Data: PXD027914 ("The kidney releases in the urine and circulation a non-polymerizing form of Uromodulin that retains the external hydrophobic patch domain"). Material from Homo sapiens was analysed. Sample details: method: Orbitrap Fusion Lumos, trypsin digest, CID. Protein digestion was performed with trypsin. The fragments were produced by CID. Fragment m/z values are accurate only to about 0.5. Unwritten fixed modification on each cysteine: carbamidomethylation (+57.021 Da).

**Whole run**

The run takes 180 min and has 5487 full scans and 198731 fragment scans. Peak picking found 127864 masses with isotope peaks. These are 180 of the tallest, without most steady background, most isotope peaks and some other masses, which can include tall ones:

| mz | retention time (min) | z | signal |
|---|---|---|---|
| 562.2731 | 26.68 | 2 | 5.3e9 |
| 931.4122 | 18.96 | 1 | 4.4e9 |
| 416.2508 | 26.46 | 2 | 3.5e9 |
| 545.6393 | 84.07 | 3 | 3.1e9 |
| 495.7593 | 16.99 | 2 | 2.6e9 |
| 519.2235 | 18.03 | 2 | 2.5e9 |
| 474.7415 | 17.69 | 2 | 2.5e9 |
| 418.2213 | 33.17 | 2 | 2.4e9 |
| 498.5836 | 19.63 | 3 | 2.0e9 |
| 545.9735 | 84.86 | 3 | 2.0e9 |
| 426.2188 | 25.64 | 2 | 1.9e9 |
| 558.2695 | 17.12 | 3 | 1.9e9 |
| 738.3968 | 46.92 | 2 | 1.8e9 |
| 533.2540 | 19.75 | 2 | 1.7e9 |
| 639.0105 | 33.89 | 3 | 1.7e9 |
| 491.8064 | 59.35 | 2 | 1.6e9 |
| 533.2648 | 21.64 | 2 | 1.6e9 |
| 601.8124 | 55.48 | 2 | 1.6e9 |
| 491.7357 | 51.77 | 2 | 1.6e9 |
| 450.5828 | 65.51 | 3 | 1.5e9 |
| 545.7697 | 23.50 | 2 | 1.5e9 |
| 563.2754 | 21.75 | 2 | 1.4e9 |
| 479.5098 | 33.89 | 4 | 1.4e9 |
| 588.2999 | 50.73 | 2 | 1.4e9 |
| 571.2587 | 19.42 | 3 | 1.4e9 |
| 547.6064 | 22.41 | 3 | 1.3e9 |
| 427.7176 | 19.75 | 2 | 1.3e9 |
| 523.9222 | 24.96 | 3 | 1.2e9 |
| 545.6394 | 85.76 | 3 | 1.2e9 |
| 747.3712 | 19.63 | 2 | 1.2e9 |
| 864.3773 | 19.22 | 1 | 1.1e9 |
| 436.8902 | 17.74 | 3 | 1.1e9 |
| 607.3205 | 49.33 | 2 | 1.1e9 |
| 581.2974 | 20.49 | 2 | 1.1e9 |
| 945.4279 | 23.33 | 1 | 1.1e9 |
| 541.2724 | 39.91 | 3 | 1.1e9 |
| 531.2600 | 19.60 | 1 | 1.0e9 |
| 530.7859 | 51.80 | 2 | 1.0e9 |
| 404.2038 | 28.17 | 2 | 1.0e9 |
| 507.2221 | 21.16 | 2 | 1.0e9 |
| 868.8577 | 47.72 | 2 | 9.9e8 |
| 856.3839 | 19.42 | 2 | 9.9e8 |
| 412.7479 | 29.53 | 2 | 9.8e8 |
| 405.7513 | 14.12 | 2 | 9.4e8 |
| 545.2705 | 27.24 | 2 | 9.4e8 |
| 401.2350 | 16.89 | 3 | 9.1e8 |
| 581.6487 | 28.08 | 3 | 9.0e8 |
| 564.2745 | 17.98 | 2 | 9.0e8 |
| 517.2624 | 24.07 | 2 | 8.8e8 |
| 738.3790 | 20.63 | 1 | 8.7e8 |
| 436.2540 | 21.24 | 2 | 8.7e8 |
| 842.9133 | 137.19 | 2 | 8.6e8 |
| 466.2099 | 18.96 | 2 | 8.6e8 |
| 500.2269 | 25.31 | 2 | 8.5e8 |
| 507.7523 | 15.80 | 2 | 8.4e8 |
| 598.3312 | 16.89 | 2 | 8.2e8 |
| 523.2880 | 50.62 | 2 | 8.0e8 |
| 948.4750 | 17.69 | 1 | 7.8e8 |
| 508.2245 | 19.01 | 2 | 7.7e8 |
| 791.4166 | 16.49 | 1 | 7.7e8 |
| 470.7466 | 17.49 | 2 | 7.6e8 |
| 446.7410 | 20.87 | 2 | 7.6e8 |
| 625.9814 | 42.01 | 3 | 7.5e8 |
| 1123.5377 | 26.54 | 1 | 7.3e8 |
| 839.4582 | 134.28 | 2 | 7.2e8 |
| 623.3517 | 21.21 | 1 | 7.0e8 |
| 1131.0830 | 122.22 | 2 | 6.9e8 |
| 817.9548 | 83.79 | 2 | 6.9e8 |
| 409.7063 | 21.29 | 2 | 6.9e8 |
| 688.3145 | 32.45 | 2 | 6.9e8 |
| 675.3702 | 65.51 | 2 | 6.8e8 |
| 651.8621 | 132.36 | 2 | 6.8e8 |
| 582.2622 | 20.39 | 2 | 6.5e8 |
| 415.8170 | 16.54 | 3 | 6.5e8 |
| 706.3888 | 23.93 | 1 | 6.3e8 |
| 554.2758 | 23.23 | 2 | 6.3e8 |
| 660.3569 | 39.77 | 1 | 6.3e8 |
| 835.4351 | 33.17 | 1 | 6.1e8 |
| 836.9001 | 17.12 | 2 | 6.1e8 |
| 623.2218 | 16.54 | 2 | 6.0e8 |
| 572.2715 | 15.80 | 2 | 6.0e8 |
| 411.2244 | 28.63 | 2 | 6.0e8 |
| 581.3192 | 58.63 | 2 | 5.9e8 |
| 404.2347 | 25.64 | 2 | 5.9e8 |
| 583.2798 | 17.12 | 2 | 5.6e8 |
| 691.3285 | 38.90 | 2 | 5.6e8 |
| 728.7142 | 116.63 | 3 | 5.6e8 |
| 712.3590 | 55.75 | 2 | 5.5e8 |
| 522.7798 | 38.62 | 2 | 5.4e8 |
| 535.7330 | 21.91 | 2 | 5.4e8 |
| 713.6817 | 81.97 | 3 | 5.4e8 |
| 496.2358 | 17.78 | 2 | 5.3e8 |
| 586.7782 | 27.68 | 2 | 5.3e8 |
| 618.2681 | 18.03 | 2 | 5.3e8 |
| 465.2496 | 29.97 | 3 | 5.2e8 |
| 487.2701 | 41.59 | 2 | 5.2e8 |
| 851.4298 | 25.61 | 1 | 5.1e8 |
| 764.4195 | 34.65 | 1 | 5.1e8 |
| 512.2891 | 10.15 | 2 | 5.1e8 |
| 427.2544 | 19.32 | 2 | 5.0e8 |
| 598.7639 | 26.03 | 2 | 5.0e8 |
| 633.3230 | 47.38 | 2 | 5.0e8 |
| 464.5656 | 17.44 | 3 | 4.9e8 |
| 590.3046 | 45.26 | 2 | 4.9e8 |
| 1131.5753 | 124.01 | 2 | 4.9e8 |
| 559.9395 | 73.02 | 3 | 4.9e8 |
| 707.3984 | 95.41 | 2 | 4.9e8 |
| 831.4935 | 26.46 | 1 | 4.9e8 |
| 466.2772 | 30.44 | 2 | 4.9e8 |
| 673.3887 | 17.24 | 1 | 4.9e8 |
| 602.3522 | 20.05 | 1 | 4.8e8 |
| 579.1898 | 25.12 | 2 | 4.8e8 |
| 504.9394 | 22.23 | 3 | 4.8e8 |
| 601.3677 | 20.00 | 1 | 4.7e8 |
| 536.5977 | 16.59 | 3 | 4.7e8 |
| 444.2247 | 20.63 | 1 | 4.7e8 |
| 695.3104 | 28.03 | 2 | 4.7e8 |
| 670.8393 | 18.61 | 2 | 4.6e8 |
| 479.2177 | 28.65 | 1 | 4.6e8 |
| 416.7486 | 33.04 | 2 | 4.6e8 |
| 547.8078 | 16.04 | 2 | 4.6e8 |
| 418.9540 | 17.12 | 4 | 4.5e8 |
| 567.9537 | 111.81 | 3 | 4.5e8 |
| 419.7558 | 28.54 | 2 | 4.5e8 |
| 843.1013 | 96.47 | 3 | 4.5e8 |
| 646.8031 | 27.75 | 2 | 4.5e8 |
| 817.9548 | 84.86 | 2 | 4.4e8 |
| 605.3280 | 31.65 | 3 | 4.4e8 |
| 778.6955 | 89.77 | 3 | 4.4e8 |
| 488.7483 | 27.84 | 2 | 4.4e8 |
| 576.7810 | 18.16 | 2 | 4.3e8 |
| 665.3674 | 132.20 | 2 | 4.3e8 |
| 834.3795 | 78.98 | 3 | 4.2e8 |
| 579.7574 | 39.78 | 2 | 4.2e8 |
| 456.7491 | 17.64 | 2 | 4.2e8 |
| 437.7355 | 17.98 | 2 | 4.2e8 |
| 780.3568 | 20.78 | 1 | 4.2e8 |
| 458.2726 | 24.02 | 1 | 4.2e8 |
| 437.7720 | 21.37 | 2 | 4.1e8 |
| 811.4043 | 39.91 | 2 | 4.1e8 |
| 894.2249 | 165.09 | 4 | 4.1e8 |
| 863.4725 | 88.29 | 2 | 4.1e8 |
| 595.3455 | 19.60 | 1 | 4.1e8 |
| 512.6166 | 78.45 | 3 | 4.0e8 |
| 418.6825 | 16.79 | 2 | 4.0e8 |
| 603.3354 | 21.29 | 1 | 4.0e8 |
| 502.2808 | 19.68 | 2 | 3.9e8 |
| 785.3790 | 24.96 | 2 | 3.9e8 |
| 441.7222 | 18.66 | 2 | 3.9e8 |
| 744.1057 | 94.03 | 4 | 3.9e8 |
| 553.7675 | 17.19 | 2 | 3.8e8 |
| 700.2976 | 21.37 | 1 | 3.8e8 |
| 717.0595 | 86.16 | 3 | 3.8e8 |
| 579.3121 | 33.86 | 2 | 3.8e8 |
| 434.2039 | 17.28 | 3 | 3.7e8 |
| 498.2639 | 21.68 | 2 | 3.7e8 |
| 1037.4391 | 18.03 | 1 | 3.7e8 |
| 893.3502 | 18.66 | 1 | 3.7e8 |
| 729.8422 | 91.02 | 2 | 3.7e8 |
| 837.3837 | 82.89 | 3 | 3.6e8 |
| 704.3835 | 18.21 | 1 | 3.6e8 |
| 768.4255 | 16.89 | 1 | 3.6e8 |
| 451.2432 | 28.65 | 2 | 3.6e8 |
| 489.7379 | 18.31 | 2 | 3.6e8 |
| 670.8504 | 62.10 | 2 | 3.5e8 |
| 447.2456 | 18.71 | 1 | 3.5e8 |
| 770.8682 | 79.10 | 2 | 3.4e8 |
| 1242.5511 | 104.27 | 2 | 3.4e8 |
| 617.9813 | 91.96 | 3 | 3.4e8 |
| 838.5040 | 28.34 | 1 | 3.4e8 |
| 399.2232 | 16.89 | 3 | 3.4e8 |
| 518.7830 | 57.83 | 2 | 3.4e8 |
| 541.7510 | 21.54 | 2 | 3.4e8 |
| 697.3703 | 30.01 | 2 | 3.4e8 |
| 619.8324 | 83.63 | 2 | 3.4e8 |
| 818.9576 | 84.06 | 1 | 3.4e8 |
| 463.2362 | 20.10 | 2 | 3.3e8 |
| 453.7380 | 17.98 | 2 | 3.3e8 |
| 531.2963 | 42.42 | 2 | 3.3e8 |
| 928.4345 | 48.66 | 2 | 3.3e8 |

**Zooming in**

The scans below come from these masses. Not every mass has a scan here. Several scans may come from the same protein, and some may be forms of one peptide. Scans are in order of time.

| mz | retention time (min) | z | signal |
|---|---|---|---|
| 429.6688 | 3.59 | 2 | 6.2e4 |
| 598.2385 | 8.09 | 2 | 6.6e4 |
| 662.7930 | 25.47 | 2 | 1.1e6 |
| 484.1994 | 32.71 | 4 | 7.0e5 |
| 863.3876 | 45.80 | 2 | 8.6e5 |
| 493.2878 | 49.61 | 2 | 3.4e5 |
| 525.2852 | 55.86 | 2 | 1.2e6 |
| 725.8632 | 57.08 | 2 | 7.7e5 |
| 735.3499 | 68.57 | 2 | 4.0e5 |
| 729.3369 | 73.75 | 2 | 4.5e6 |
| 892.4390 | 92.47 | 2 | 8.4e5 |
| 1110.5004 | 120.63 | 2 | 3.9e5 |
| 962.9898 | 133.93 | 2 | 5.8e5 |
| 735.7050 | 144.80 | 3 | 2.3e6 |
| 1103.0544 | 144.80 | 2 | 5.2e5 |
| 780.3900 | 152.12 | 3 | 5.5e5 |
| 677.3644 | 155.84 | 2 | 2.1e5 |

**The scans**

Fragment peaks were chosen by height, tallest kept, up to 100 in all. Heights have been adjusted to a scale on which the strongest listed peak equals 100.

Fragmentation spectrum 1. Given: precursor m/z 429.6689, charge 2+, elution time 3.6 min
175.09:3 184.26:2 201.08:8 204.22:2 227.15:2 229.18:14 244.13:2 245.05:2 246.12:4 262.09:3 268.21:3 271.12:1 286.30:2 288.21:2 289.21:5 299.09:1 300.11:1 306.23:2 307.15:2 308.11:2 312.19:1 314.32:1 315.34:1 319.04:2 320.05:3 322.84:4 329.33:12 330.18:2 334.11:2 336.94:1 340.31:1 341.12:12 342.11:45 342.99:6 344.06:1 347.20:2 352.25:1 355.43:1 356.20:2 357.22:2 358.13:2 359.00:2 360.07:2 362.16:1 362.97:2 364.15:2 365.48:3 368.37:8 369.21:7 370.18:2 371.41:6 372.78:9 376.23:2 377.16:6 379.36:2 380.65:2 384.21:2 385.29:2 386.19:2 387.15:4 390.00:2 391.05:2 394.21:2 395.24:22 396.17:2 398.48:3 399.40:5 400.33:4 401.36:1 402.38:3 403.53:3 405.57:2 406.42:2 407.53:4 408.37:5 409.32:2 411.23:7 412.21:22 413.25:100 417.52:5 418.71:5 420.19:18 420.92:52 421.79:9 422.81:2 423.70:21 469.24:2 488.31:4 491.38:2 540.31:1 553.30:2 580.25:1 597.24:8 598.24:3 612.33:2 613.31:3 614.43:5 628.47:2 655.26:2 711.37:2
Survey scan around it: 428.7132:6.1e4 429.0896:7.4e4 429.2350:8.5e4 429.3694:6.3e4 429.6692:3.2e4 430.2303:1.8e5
Best match: no reliable match

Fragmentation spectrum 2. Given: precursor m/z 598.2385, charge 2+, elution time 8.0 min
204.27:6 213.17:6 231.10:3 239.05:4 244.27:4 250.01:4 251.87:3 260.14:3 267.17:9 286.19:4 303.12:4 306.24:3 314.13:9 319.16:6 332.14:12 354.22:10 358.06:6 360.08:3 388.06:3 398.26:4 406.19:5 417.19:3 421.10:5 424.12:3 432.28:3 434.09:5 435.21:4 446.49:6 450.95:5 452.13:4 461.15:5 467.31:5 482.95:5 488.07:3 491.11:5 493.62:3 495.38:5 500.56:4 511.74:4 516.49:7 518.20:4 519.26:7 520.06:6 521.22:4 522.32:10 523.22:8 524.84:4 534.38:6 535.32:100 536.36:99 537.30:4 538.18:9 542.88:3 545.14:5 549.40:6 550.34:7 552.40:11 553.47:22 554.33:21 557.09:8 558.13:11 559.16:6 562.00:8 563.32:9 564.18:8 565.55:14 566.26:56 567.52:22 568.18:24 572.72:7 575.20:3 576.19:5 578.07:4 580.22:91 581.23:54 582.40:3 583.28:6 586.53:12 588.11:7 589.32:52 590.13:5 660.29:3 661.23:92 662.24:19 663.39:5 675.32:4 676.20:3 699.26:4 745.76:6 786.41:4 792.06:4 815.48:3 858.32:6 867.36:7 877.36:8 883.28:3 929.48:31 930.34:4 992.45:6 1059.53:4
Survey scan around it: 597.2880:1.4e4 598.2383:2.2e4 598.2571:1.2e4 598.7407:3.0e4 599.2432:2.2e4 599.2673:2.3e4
Best match: HEATCYDDGK
P(correct): 0.95
Other candidates: nothing close
Source protein: Fibronectin (FN1, P02751)
Identified fragments: 204.27 is y2, 239.05 is a2, 267.17 is b2, 319.16 is y3, 417.19 is y4-17, 434.09 is y4, 580.22 is y5-17, 589.32 is prec-18^2+, 858.32 is y7, 877.36 is b7, 929.48 is y8, 930.34 is y8 isotope, 992.45 is b8

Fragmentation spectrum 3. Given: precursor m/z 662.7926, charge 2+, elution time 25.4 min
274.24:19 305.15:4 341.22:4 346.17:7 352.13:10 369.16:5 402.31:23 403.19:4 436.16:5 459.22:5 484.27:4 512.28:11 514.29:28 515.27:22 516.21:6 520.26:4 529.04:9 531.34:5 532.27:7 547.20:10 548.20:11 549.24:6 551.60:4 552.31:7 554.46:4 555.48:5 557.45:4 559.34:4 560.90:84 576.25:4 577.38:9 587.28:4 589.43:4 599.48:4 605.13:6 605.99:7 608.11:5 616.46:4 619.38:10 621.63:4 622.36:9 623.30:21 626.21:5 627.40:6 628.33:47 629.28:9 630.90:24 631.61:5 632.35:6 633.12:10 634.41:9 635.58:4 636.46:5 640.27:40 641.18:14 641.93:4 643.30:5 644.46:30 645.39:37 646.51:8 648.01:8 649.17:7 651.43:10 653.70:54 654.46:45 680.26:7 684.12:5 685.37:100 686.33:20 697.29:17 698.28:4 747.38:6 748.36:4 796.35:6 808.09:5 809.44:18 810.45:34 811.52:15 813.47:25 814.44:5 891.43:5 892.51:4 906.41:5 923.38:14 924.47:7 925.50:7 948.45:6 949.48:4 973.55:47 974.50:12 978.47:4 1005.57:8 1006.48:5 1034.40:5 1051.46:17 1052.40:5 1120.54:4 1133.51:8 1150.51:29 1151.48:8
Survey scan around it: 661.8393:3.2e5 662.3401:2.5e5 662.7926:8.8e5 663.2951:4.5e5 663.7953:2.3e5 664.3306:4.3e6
Best match: GFM[Oxidation]CQGPEQVR
P(correct): 0.99
Other candidates: nothing close
Source protein: Leucine-rich repeat transmembrane protein FLRT2 (FLRT2, O43155)
Identified fragments: 274.24 is y2, 352.13 is b3, 402.31 is y3, 403.19 is y3 isotope, 484.27 is a4, 512.28 is b4, 514.29 is y4-17, 531.34 is y4, 560.90 is y9^2+, 623.30 is b5-17, 628.33 is y5, 629.28 is y5 isotope, 634.41 is y10^2+, 640.27 is b5, 641.18 is b5 isotope, 653.70 is prec-18^2+, 680.26 is b6-17, 685.37 is y6, 686.33 is y6 isotope, 697.29 is b6, 698.28 is b6 isotope, 813.47 is y7, 814.44 is y7 isotope, 906.41 is b8-17, 923.38 is b8, 924.47 is b8 isotope, 973.55 is y8, 974.50 is y8 isotope, 1034.40 is b9-17, 1051.46 is b9, 1052.40 is b9 isotope, 1120.54 is y9, 1133.51 is b10-17, 1150.51 is b10, 1151.48 is b10 isotope

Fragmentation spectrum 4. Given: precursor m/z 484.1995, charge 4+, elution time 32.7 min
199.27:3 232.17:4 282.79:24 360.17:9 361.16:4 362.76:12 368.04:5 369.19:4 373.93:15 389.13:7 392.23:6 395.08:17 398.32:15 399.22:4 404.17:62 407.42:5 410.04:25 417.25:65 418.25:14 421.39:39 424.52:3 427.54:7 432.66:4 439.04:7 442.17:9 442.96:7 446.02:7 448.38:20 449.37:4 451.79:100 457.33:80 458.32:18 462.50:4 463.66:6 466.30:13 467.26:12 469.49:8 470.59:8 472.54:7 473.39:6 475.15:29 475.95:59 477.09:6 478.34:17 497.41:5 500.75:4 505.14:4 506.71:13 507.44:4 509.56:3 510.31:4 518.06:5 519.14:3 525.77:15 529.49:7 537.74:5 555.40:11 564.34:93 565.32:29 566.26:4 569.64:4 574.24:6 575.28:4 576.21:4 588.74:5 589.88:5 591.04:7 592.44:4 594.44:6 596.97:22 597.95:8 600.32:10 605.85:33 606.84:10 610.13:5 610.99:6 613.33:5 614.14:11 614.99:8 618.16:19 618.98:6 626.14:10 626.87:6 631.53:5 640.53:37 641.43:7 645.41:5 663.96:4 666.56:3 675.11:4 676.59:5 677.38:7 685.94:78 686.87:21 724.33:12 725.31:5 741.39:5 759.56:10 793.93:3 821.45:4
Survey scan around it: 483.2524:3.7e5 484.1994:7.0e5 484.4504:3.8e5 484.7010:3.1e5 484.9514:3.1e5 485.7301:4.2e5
Best match: HEEGHMLN[Deamidated]CTCFGQGR
P(correct): 0.55
Other candidates: none of these (prob. 0.45)
Source protein: Fibronectin (FN1, P02751), if the peptide is right
Identified fragments: 232.17 is y2, 282.79 is y5^2+, 360.17 is y3, 362.76 is y6^2+, 404.17 is b10^3+, 417.25 is y4, 418.25 is y4 isotope, 466.30 is b8-18^2+, 475.15 is b8^2+, 506.71 is b12^3+, 525.77 is b13^3+, 555.40 is b9^2+, 564.34 is y5, 565.32 is y5 isotope, 596.97 is b10-18^2+, 605.85 is b10^2+, 685.94 is b11^2+, 724.33 is y6, 725.31 is y6 isotope, 759.56 is b12^2+

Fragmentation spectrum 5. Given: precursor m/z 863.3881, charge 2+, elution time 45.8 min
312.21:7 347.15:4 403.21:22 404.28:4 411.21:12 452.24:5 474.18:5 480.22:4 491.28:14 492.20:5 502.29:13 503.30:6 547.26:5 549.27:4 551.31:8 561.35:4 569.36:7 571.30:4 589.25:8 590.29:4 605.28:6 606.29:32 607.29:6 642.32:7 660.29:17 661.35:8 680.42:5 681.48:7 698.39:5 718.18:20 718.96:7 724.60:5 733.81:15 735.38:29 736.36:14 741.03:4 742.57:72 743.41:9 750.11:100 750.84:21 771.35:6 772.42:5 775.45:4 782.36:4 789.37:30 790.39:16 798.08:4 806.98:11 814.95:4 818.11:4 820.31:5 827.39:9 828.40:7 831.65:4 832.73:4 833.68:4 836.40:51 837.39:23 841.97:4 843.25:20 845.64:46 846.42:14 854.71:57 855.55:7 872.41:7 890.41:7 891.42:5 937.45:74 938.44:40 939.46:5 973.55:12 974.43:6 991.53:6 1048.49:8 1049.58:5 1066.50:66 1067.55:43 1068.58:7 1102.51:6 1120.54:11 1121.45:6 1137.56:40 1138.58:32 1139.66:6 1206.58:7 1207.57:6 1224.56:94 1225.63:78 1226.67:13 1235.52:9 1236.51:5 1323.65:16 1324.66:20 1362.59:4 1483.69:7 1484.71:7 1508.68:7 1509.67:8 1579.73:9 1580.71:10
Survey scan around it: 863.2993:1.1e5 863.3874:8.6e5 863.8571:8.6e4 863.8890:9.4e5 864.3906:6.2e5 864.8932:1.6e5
Best match: IECVSAETTEDCIAK
P(correct): 0.99
Other candidates: nothing close
Source protein: Serotransferrin (TF, P02787)
Identified fragments: 403.21 is b3, 404.28 is b3 isotope, 491.28 is y4, 492.20 is y4 isotope, 502.29 is b4, 503.30 is b4 isotope, 561.35 is a5, 569.36 is y10^2+, 571.30 is b5-18, 589.25 is b5, 590.29 is b5 isotope, 606.29 is y5, 607.29 is y5 isotope, 642.32 is b6-18, 660.29 is b6, 661.35 is b6 isotope, 735.38 is y6, 736.36 is y6 isotope, 742.57 is y13^2+, 771.35 is b7-18, 789.37 is b7, 790.39 is b7 isotope, 806.98 is y14^2+, 836.40 is y7, 837.39 is y7 isotope, 854.71 is prec-18^2+, 872.41 is b8-18, 890.41 is b8, 891.42 is b8 isotope, 937.45 is y8, 938.44 is y8 isotope, 973.55 is b9-18, 974.43 is b9-18 isotope, 991.53 is b9, 1048.49 is y9-18, 1049.58 is y9-18 isotope, 1066.50 is y9, 1067.55 is y9 isotope, 1102.51 is b10-18, 1120.54 is b10, 1121.45 is b10 isotope, 1137.56 is y10, 1138.58 is y10 isotope, 1206.58 is y11-18, 1224.56 is y11, 1225.63 is y11 isotope, 1235.52 is b11, 1236.51 is b11 isotope, 1323.65 is y12, 1483.69 is y13, 1484.71 is y13 isotope, 1508.68 is b13, 1509.67 is b13 isotope, 1579.73 is b14, 1580.71 is b14 isotope

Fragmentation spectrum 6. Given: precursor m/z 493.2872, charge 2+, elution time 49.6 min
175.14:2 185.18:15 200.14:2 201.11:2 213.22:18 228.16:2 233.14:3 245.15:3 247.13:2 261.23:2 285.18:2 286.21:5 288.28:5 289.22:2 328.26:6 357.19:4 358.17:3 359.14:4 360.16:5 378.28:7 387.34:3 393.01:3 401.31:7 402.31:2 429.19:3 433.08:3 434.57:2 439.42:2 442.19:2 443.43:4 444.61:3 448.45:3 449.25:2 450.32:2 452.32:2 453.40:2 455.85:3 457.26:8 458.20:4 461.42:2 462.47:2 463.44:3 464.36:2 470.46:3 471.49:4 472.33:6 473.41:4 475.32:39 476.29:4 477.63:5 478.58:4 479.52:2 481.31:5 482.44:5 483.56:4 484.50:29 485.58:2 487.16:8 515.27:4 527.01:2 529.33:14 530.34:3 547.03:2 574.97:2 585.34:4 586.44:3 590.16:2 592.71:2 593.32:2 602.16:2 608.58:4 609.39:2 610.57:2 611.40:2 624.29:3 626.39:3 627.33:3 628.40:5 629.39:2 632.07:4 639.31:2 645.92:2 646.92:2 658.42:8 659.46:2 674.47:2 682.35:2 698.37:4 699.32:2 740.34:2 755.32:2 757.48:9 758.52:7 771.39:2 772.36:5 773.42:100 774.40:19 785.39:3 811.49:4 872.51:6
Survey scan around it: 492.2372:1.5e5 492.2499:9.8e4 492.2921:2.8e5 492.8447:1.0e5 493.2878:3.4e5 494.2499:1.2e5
Best match: IVDEGALLR
P(correct): 0.99
Other candidates: nothing close
Source protein: D-3-phosphoglycerate dehydrogenase (PHGDH, O43175)
Identified fragments: 175.14 is y1, 185.18 is a2, 213.22 is b2, 288.28 is y2, 328.26 is b3, 401.31 is y3, 402.31 is y3 isotope, 457.26 is b4, 472.33 is y4, 484.50 is prec-18^2+, 529.33 is y5, 530.34 is y5 isotope, 585.34 is b6, 658.42 is y6, 659.46 is y6 isotope, 698.37 is b7, 699.32 is b7 isotope, 773.42 is y7, 774.40 is y7 isotope, 811.49 is b8, 872.51 is y8

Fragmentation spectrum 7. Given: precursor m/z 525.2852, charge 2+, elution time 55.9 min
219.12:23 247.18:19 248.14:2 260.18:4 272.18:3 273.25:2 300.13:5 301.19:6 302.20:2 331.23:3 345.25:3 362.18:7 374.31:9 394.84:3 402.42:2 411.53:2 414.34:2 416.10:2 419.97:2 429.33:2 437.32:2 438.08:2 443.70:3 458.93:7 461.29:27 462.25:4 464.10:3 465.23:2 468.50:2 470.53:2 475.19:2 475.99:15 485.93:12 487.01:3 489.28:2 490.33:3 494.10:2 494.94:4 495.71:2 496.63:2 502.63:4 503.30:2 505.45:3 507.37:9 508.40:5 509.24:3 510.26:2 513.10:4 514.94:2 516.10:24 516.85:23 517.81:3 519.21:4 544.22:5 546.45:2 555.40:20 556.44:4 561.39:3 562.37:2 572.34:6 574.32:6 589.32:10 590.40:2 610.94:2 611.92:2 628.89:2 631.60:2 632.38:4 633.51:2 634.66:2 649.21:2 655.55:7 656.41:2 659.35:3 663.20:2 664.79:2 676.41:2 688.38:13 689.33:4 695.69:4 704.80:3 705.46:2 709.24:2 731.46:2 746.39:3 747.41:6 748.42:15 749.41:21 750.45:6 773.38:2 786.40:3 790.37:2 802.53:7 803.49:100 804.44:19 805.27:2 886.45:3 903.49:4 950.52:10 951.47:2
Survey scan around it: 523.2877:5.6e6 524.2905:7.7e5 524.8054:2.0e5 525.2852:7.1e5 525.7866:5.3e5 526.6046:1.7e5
Best match: VFDNLSNLK
P(correct): 0.99
Other candidates: nothing close
Source protein: Leucine-rich repeat transmembrane protein FLRT2 (FLRT2, O43155)
Identified fragments: 219.12 is a2, 247.18 is b2, 260.18 is y2, 362.18 is b3, 374.31 is y3, 461.29 is y4, 462.25 is y4 isotope, 475.99 is y8^2+, 516.10 is prec-18^2+, 572.34 is b5-17, 574.32 is y5, 589.32 is b5, 590.40 is b5 isotope, 659.35 is b6-17, 676.41 is b6, 688.38 is y6, 689.33 is y6 isotope, 786.40 is y7-17, 790.37 is b7, 803.49 is y7, 804.44 is y7 isotope, 886.45 is b8-17, 903.49 is b8, 950.52 is y8, 951.47 is y8 isotope

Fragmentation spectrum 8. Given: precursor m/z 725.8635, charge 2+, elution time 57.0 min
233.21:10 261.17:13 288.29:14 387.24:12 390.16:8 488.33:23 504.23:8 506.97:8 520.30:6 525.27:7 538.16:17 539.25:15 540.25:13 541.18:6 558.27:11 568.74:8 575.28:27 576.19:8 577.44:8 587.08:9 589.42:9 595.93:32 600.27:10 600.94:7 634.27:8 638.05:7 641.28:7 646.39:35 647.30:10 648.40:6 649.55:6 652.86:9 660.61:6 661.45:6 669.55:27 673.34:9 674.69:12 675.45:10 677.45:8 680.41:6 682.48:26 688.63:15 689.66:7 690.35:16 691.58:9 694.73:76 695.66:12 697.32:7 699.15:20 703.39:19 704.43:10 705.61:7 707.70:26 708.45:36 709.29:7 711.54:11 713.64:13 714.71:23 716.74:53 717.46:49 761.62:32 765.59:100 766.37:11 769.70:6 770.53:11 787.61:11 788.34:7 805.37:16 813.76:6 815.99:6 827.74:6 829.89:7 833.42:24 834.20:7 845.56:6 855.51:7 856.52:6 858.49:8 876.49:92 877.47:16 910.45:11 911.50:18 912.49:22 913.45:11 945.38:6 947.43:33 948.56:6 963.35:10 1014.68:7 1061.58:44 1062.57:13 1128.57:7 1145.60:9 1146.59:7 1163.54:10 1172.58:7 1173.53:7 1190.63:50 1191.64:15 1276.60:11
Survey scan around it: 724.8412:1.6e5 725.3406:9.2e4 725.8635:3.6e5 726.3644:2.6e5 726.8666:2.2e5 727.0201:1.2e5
Best match: IFENADN[Deamidated]GTTVIR
P(correct): 0.99
Other candidates: nothing close
Source protein: Protocadherin alpha-6 (PCDHA6, Q9UN73)
Identified fragments: 233.21 is a2, 261.17 is b2, 288.29 is y2, 387.24 is y3, 390.16 is b3, 488.33 is y4, 504.23 is b4, 558.27 is b5-17, 575.28 is b5, 576.19 is b5 isotope, 589.42 is y5, 595.93 is y11^2+, 646.39 is y6, 647.30 is y6 isotope, 669.55 is y12^2+, 673.34 is b6-17, 690.35 is b6, 716.74 is prec-18^2+, 761.62 is y7, 788.34 is b7-17, 805.37 is b7, 858.49 is y8-18, 876.49 is y8, 877.47 is y8 isotope, 945.38 is b9-18, 947.43 is y9, 948.56 is y9 isotope, 963.35 is b9, 1061.58 is y10, 1062.57 is y10 isotope, 1145.60 is b11-18, 1163.54 is b11, 1172.58 is y11-18, 1173.53 is y11-17, 1190.63 is y11, 1191.64 is y11 isotope, 1276.60 is b12

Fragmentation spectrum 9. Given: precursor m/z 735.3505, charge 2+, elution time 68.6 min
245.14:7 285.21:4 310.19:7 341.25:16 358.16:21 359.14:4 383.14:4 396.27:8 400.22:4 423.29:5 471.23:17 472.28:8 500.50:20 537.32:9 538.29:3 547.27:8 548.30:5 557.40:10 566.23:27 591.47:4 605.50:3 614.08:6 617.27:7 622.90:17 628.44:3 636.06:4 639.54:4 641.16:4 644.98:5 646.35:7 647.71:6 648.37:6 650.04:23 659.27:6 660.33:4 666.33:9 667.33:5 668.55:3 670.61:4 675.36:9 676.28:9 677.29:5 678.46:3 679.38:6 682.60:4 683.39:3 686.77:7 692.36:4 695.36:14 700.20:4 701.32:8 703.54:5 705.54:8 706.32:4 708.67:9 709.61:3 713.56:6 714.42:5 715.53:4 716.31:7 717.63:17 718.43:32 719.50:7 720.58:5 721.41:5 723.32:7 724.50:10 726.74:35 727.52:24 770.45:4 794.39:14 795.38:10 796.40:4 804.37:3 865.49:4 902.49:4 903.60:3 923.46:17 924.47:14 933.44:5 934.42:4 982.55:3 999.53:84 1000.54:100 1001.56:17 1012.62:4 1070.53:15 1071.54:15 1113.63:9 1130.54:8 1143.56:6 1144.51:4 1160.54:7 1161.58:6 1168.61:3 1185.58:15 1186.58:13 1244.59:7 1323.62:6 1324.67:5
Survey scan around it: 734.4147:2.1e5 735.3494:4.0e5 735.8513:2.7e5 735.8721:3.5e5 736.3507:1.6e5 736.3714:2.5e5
Best match: GNLDFEQENLYK
P(correct): 0.99
Other candidates: nothing close
Source protein: Protocadherin alpha-6 (PCDHA6, Q9UN73) (or a close relative)
Identified fragments: 285.21 is b3, 310.19 is y2, 383.14 is b4-17, 400.22 is b4, 423.29 is y3, 537.32 is y4, 538.29 is y4 isotope, 547.27 is b5, 650.04 is y10^2+, 659.27 is b6-17, 666.33 is y5, 726.74 is prec-18^2+, 794.39 is y6, 804.37 is b7, 923.46 is y7, 933.44 is b8, 1070.53 is y8, 1143.56 is b10-17, 1144.51 is b10-17 isotope, 1160.54 is b10, 1161.58 is b10 isotope, 1168.61 is y9-17, 1185.58 is y9, 1186.58 is y9 isotope, 1323.62 is b11, 1324.67 is b11 isotope

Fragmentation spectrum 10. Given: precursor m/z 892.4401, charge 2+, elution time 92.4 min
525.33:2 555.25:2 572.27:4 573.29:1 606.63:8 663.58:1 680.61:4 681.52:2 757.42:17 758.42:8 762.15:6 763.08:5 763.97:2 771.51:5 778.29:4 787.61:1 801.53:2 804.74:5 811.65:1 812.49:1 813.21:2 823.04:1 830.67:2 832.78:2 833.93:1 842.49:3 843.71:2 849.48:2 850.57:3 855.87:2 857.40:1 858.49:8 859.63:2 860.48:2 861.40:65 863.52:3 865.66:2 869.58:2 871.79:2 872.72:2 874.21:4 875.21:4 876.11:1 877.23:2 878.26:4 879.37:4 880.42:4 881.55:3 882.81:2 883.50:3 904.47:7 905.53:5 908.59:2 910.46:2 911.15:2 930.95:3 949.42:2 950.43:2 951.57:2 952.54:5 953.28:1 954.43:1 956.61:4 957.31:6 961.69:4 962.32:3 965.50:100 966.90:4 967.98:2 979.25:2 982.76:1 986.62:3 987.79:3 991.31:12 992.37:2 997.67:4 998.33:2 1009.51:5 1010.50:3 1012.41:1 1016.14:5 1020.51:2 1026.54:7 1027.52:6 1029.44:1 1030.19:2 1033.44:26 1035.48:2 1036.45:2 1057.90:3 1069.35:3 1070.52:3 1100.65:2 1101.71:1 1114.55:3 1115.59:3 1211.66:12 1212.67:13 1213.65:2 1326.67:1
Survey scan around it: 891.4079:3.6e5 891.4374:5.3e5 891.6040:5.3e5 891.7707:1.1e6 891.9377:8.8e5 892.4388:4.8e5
Best match: DINDNPPLFPVEEQR via the M+1 peak
P(correct): 0.95
Other candidates: nothing close
Source protein: Protocadherin alpha-6 (PCDHA6, Q9UN73)
Identified fragments: 572.27 is b5, 573.29 is b5 isotope, 606.63 is y10^2+, 757.42 is y6, 758.42 is y6 isotope, 861.40 is b8-18, 879.37 is b8, 904.47 is y7, 905.53 is y7 isotope, 1009.51 is b9-17, 1010.50 is b9-17 isotope, 1026.54 is b9, 1027.52 is b9 isotope, 1114.55 is y9, 1115.59 is y9 isotope, 1211.66 is y10

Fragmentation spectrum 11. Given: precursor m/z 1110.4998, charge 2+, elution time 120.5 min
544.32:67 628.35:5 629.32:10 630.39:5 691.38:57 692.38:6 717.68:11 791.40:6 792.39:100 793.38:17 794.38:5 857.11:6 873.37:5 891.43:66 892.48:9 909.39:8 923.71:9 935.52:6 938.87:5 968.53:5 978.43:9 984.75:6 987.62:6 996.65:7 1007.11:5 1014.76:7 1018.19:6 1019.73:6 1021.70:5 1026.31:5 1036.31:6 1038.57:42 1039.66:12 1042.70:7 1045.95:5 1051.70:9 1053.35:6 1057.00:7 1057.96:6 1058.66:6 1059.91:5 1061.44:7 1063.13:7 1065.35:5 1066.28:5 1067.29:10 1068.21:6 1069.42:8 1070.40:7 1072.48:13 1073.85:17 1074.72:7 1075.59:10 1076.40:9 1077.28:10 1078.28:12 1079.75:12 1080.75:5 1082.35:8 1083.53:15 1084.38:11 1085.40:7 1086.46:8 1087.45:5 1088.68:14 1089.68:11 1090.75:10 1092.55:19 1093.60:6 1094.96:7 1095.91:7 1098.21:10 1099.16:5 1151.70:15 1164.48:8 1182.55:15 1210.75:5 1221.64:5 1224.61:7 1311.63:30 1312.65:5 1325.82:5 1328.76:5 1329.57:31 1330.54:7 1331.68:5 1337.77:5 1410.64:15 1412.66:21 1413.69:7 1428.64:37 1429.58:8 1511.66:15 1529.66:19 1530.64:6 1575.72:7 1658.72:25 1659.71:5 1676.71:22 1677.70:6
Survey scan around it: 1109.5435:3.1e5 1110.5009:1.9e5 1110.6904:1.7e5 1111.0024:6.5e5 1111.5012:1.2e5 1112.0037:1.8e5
Best match: VEDEGN[Deamidated]YTCLFVTFPQGSR
P(correct): 0.90
Other candidates: nothing close
Source protein: Poliovirus receptor (PVR, P15151)
Identified fragments: 544.32 is y5, 628.35 is b6-17, 691.38 is y6, 692.38 is y6 isotope, 791.40 is b7-17, 792.39 is y7, 793.38 is y7 isotope, 891.43 is y8, 892.48 is y8 isotope, 909.39 is b8, 1038.57 is y9, 1039.66 is y9 isotope, 1069.42 is b9, 1070.40 is b9 isotope, 1151.70 is y10, 1164.48 is b10-18, 1182.55 is b10, 1311.63 is y11, 1329.57 is b11, 1330.54 is b11 isotope, 1410.64 is b12-18, 1412.66 is y12, 1413.69 is y12 isotope, 1428.64 is b12, 1429.58 is b12 isotope, 1511.66 is b13-18, 1529.66 is b13, 1530.64 is b13 isotope, 1575.72 is y13, 1658.72 is b14-18, 1676.71 is b14, 1677.70 is b14 isotope

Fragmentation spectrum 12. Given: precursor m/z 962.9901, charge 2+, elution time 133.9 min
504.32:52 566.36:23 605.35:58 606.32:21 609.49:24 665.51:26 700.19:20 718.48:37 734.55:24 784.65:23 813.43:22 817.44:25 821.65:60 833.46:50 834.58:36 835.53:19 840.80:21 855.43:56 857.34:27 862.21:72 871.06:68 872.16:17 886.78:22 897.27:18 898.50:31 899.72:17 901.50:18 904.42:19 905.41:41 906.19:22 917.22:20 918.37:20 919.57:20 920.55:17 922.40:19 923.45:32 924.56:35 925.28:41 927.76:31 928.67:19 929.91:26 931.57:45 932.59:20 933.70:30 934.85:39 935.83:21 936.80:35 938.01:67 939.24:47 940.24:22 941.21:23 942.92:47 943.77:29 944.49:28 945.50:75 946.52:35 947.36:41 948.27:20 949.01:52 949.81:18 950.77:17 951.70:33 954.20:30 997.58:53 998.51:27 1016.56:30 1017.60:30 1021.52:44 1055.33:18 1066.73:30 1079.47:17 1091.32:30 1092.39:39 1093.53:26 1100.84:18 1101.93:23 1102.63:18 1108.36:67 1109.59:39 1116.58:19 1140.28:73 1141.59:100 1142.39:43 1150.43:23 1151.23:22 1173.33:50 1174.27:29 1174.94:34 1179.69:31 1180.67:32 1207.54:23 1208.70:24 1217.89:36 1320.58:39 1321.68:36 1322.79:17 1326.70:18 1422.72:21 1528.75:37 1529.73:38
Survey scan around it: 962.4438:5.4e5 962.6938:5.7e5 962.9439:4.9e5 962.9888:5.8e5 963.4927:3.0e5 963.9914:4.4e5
Best match: IAVISDM[Oxidation]AFQN[Deamidated]LTSLER
P(correct): 0.98
Other candidates: nothing close
Source protein: Leucine-rich repeat transmembrane protein FLRT2 (FLRT2, O43155)
Identified fragments: 504.32 is y4, 605.35 is y5, 606.32 is y5 isotope, 718.48 is y6, 817.44 is b8, 821.65 is y14^2+, 833.46 is y7, 871.06 is y15^2+, 944.49 is y8-17, 954.20 is prec-18^2+, 1092.39 is b10, 1093.53 is b10 isotope, 1108.36 is y9, 1179.69 is y10, 1207.54 is b11, 1320.58 is b12, 1321.68 is b12 isotope, 1326.70 is y11, 1528.75 is y13, 1529.73 is y13 isotope

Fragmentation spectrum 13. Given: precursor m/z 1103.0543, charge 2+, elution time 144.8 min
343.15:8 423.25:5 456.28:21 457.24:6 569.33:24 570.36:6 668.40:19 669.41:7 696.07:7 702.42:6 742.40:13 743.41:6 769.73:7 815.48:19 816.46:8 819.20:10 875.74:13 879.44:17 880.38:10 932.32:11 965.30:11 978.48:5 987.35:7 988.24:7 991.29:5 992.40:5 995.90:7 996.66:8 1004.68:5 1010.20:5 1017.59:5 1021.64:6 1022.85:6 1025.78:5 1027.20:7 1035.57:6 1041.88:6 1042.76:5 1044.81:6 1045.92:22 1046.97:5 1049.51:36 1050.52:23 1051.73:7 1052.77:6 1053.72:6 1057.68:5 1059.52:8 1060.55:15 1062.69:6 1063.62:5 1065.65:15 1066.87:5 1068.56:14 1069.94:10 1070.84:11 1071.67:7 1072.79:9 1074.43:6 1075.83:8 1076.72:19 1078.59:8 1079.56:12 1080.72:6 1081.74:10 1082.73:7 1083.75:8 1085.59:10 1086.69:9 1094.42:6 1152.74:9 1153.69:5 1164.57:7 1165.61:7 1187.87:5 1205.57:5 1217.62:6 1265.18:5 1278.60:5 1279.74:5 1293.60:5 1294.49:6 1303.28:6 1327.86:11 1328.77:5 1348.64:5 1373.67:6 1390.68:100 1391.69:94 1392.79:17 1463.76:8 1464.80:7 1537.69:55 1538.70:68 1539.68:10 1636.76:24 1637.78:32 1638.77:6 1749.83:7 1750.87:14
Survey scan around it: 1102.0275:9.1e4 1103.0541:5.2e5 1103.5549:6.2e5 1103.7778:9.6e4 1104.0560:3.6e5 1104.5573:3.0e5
Best match: DVQIIVFPEDGIHGFN[Deamidated]FTR
P(correct): 0.95
Other candidates: nothing close
Source protein: Biotinidase (BTD, P43251)
Identified fragments: 343.15 is b3, 423.25 is y3, 456.28 is b4, 457.24 is b4 isotope, 569.33 is b5, 570.36 is b5 isotope, 668.40 is b6, 669.41 is b6 isotope, 742.40 is y6, 743.41 is y6 isotope, 815.48 is b7, 816.46 is b7 isotope, 819.20 is y14^2+, 875.74 is y15^2+, 879.44 is y7, 880.38 is y7 isotope, 932.32 is y16^2+, 992.40 is y8, 1049.51 is y9, 1050.52 is y9 isotope, 1164.57 is y10, 1293.60 is y11, 1373.67 is y12-17, 1390.68 is y12, 1391.69 is y12 isotope, 1463.76 is b13, 1464.80 is b13 isotope, 1537.69 is y13, 1636.76 is y14, 1749.83 is y15

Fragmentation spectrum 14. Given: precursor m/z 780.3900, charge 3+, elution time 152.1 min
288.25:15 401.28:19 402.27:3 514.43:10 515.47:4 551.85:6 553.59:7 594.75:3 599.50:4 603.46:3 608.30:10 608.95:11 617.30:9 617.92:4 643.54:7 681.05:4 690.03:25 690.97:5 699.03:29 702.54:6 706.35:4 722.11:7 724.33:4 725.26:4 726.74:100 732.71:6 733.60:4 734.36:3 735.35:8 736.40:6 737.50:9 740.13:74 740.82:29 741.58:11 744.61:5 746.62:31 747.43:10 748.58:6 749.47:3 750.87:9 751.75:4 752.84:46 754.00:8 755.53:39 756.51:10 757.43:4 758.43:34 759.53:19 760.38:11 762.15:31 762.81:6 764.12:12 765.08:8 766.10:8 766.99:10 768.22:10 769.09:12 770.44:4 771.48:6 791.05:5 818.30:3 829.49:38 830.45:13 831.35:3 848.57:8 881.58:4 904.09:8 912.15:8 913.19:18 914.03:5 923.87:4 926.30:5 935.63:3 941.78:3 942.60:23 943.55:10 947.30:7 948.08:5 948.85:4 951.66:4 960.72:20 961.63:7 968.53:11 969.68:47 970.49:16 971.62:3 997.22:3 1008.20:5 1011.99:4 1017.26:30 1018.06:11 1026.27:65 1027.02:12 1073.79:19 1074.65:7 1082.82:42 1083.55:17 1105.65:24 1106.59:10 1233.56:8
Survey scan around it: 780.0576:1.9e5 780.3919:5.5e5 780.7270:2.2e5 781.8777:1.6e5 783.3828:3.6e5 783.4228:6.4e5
Best match: M[Oxidation]DAKM[Oxidation]YLGYEYVTAIRNLR
P(correct): 0.90
Other candidates: nothing close
Source protein: Serotransferrin (TF, P02787)
Identified fragments: 288.25 is y2, 608.95 is b10-18^2+ or y10-18^2+, 740.13 is b12-18^2+, 942.60 is y8, 943.55 is y8 isotope, 960.72 is b16-18^2+, 969.68 is b16^2+, 1026.27 is b17^2+, 1082.82 is b18^2+, 1105.65 is y9, 1106.59 is y9 isotope

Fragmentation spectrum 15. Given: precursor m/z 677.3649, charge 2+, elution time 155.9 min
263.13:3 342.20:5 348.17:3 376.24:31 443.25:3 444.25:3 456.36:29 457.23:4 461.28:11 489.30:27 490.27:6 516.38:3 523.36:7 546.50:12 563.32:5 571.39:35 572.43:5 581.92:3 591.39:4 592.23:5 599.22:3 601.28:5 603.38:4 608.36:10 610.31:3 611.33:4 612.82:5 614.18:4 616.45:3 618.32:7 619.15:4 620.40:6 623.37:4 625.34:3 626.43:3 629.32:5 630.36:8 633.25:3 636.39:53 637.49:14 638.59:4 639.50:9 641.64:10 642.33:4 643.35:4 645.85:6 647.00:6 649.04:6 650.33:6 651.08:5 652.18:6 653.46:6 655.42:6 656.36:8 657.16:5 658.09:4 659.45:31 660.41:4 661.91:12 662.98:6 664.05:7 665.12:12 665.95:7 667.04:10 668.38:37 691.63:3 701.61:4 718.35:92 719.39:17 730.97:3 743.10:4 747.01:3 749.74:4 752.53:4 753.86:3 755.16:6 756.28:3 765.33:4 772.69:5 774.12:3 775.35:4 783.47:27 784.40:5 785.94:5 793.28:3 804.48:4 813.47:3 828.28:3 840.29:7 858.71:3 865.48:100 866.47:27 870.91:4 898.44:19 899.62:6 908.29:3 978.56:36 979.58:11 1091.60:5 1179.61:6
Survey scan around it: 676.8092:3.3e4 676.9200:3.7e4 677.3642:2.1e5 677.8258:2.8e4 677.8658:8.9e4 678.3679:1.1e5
Best match: FDILFFDPAIR
P(correct): 0.99
Other candidates: nothing close
Source protein: Biotinidase (BTD, P43251)
Identified fragments: 263.13 is b2, 342.20 is y3-17, 348.17 is a3, 376.24 is b3, 456.36 is y4, 457.23 is y4 isotope, 461.28 is a4, 489.30 is b4, 490.27 is b4 isotope, 546.50 is y9^2+, 571.39 is y5, 572.43 is y5 isotope, 608.36 is a5, 618.32 is b5-18, 636.39 is b5, 637.49 is b5 isotope, 668.38 is prec-18^2+, 718.35 is y6, 719.39 is y6 isotope, 765.33 is b6-18, 783.47 is b6, 784.40 is b6 isotope, 865.48 is y7, 866.47 is y7 isotope, 898.44 is b7, 899.62 is b7 isotope, 978.56 is y8, 979.58 is y8 isotope, 1091.60 is y9, 1179.61 is b10

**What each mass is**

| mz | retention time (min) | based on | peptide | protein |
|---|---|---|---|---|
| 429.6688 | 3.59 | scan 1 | unknown | - |
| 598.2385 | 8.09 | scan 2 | HEATCYDDGK | FN1 |
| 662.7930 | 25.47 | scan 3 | GFM[Oxidation]CQGPEQVR | FLRT2 |
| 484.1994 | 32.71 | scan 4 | HEEGHMLN[Deamidated]CTCFGQGR (uncertain) | FN1, if the peptide is right |
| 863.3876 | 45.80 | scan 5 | IECVSAETTEDCIAK | TF |
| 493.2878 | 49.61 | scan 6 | IVDEGALLR | PHGDH |
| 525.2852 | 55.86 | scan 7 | VFDNLSNLK | FLRT2 |
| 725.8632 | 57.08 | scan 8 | IFENADN[Deamidated]GTTVIR | PCDHA6 |
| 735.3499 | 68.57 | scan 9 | GNLDFEQENLYK | PCDHA6 (or a close relative) |
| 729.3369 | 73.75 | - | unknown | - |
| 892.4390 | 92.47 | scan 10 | DINDNPPLFPVEEQR via the M+1 peak | PCDHA6 |
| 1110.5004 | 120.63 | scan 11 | VEDEGN[Deamidated]YTCLFVTFPQGSR | PVR |
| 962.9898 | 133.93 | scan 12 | IAVISDM[Oxidation]AFQN[Deamidated]LTSLER | FLRT2 |
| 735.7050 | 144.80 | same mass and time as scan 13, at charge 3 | DVQIIVFPEDGIHGFN[Deamidated]FTR | BTD |
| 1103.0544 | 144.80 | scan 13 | DVQIIVFPEDGIHGFN[Deamidated]FTR | BTD |
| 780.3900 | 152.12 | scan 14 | M[Oxidation]DAKM[Oxidation]YLGYEYVTAIRNLR | TF |
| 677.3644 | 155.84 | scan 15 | FDILFFDPAIR | BTD |

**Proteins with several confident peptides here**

- Scans 3, 7 and 12: 3 peptides of Leucine-rich repeat transmembrane protein FLRT2 (FLRT2, O43155). These scans cover residues 192-208, 295-303 and 336-346 of its 660 residues.
- Scans 5 and 14: 2 peptides of Serotransferrin (TF, P02787). These scans cover residues 328-346 and 385-399 of its 698 residues.
- Scans 8, 9 and 10: 3 peptides of Protocadherin alpha-6 (PCDHA6, Q9UN73). These scans cover residues 125-139, 251-263 and 306-317 of its 950 residues. 1 of the peptides could also come from a close relative.
- Scans 13 and 15: 2 peptides of Biotinidase (BTD, P43251). These scans cover residues 104-122 and 246-256 of its 543 residues.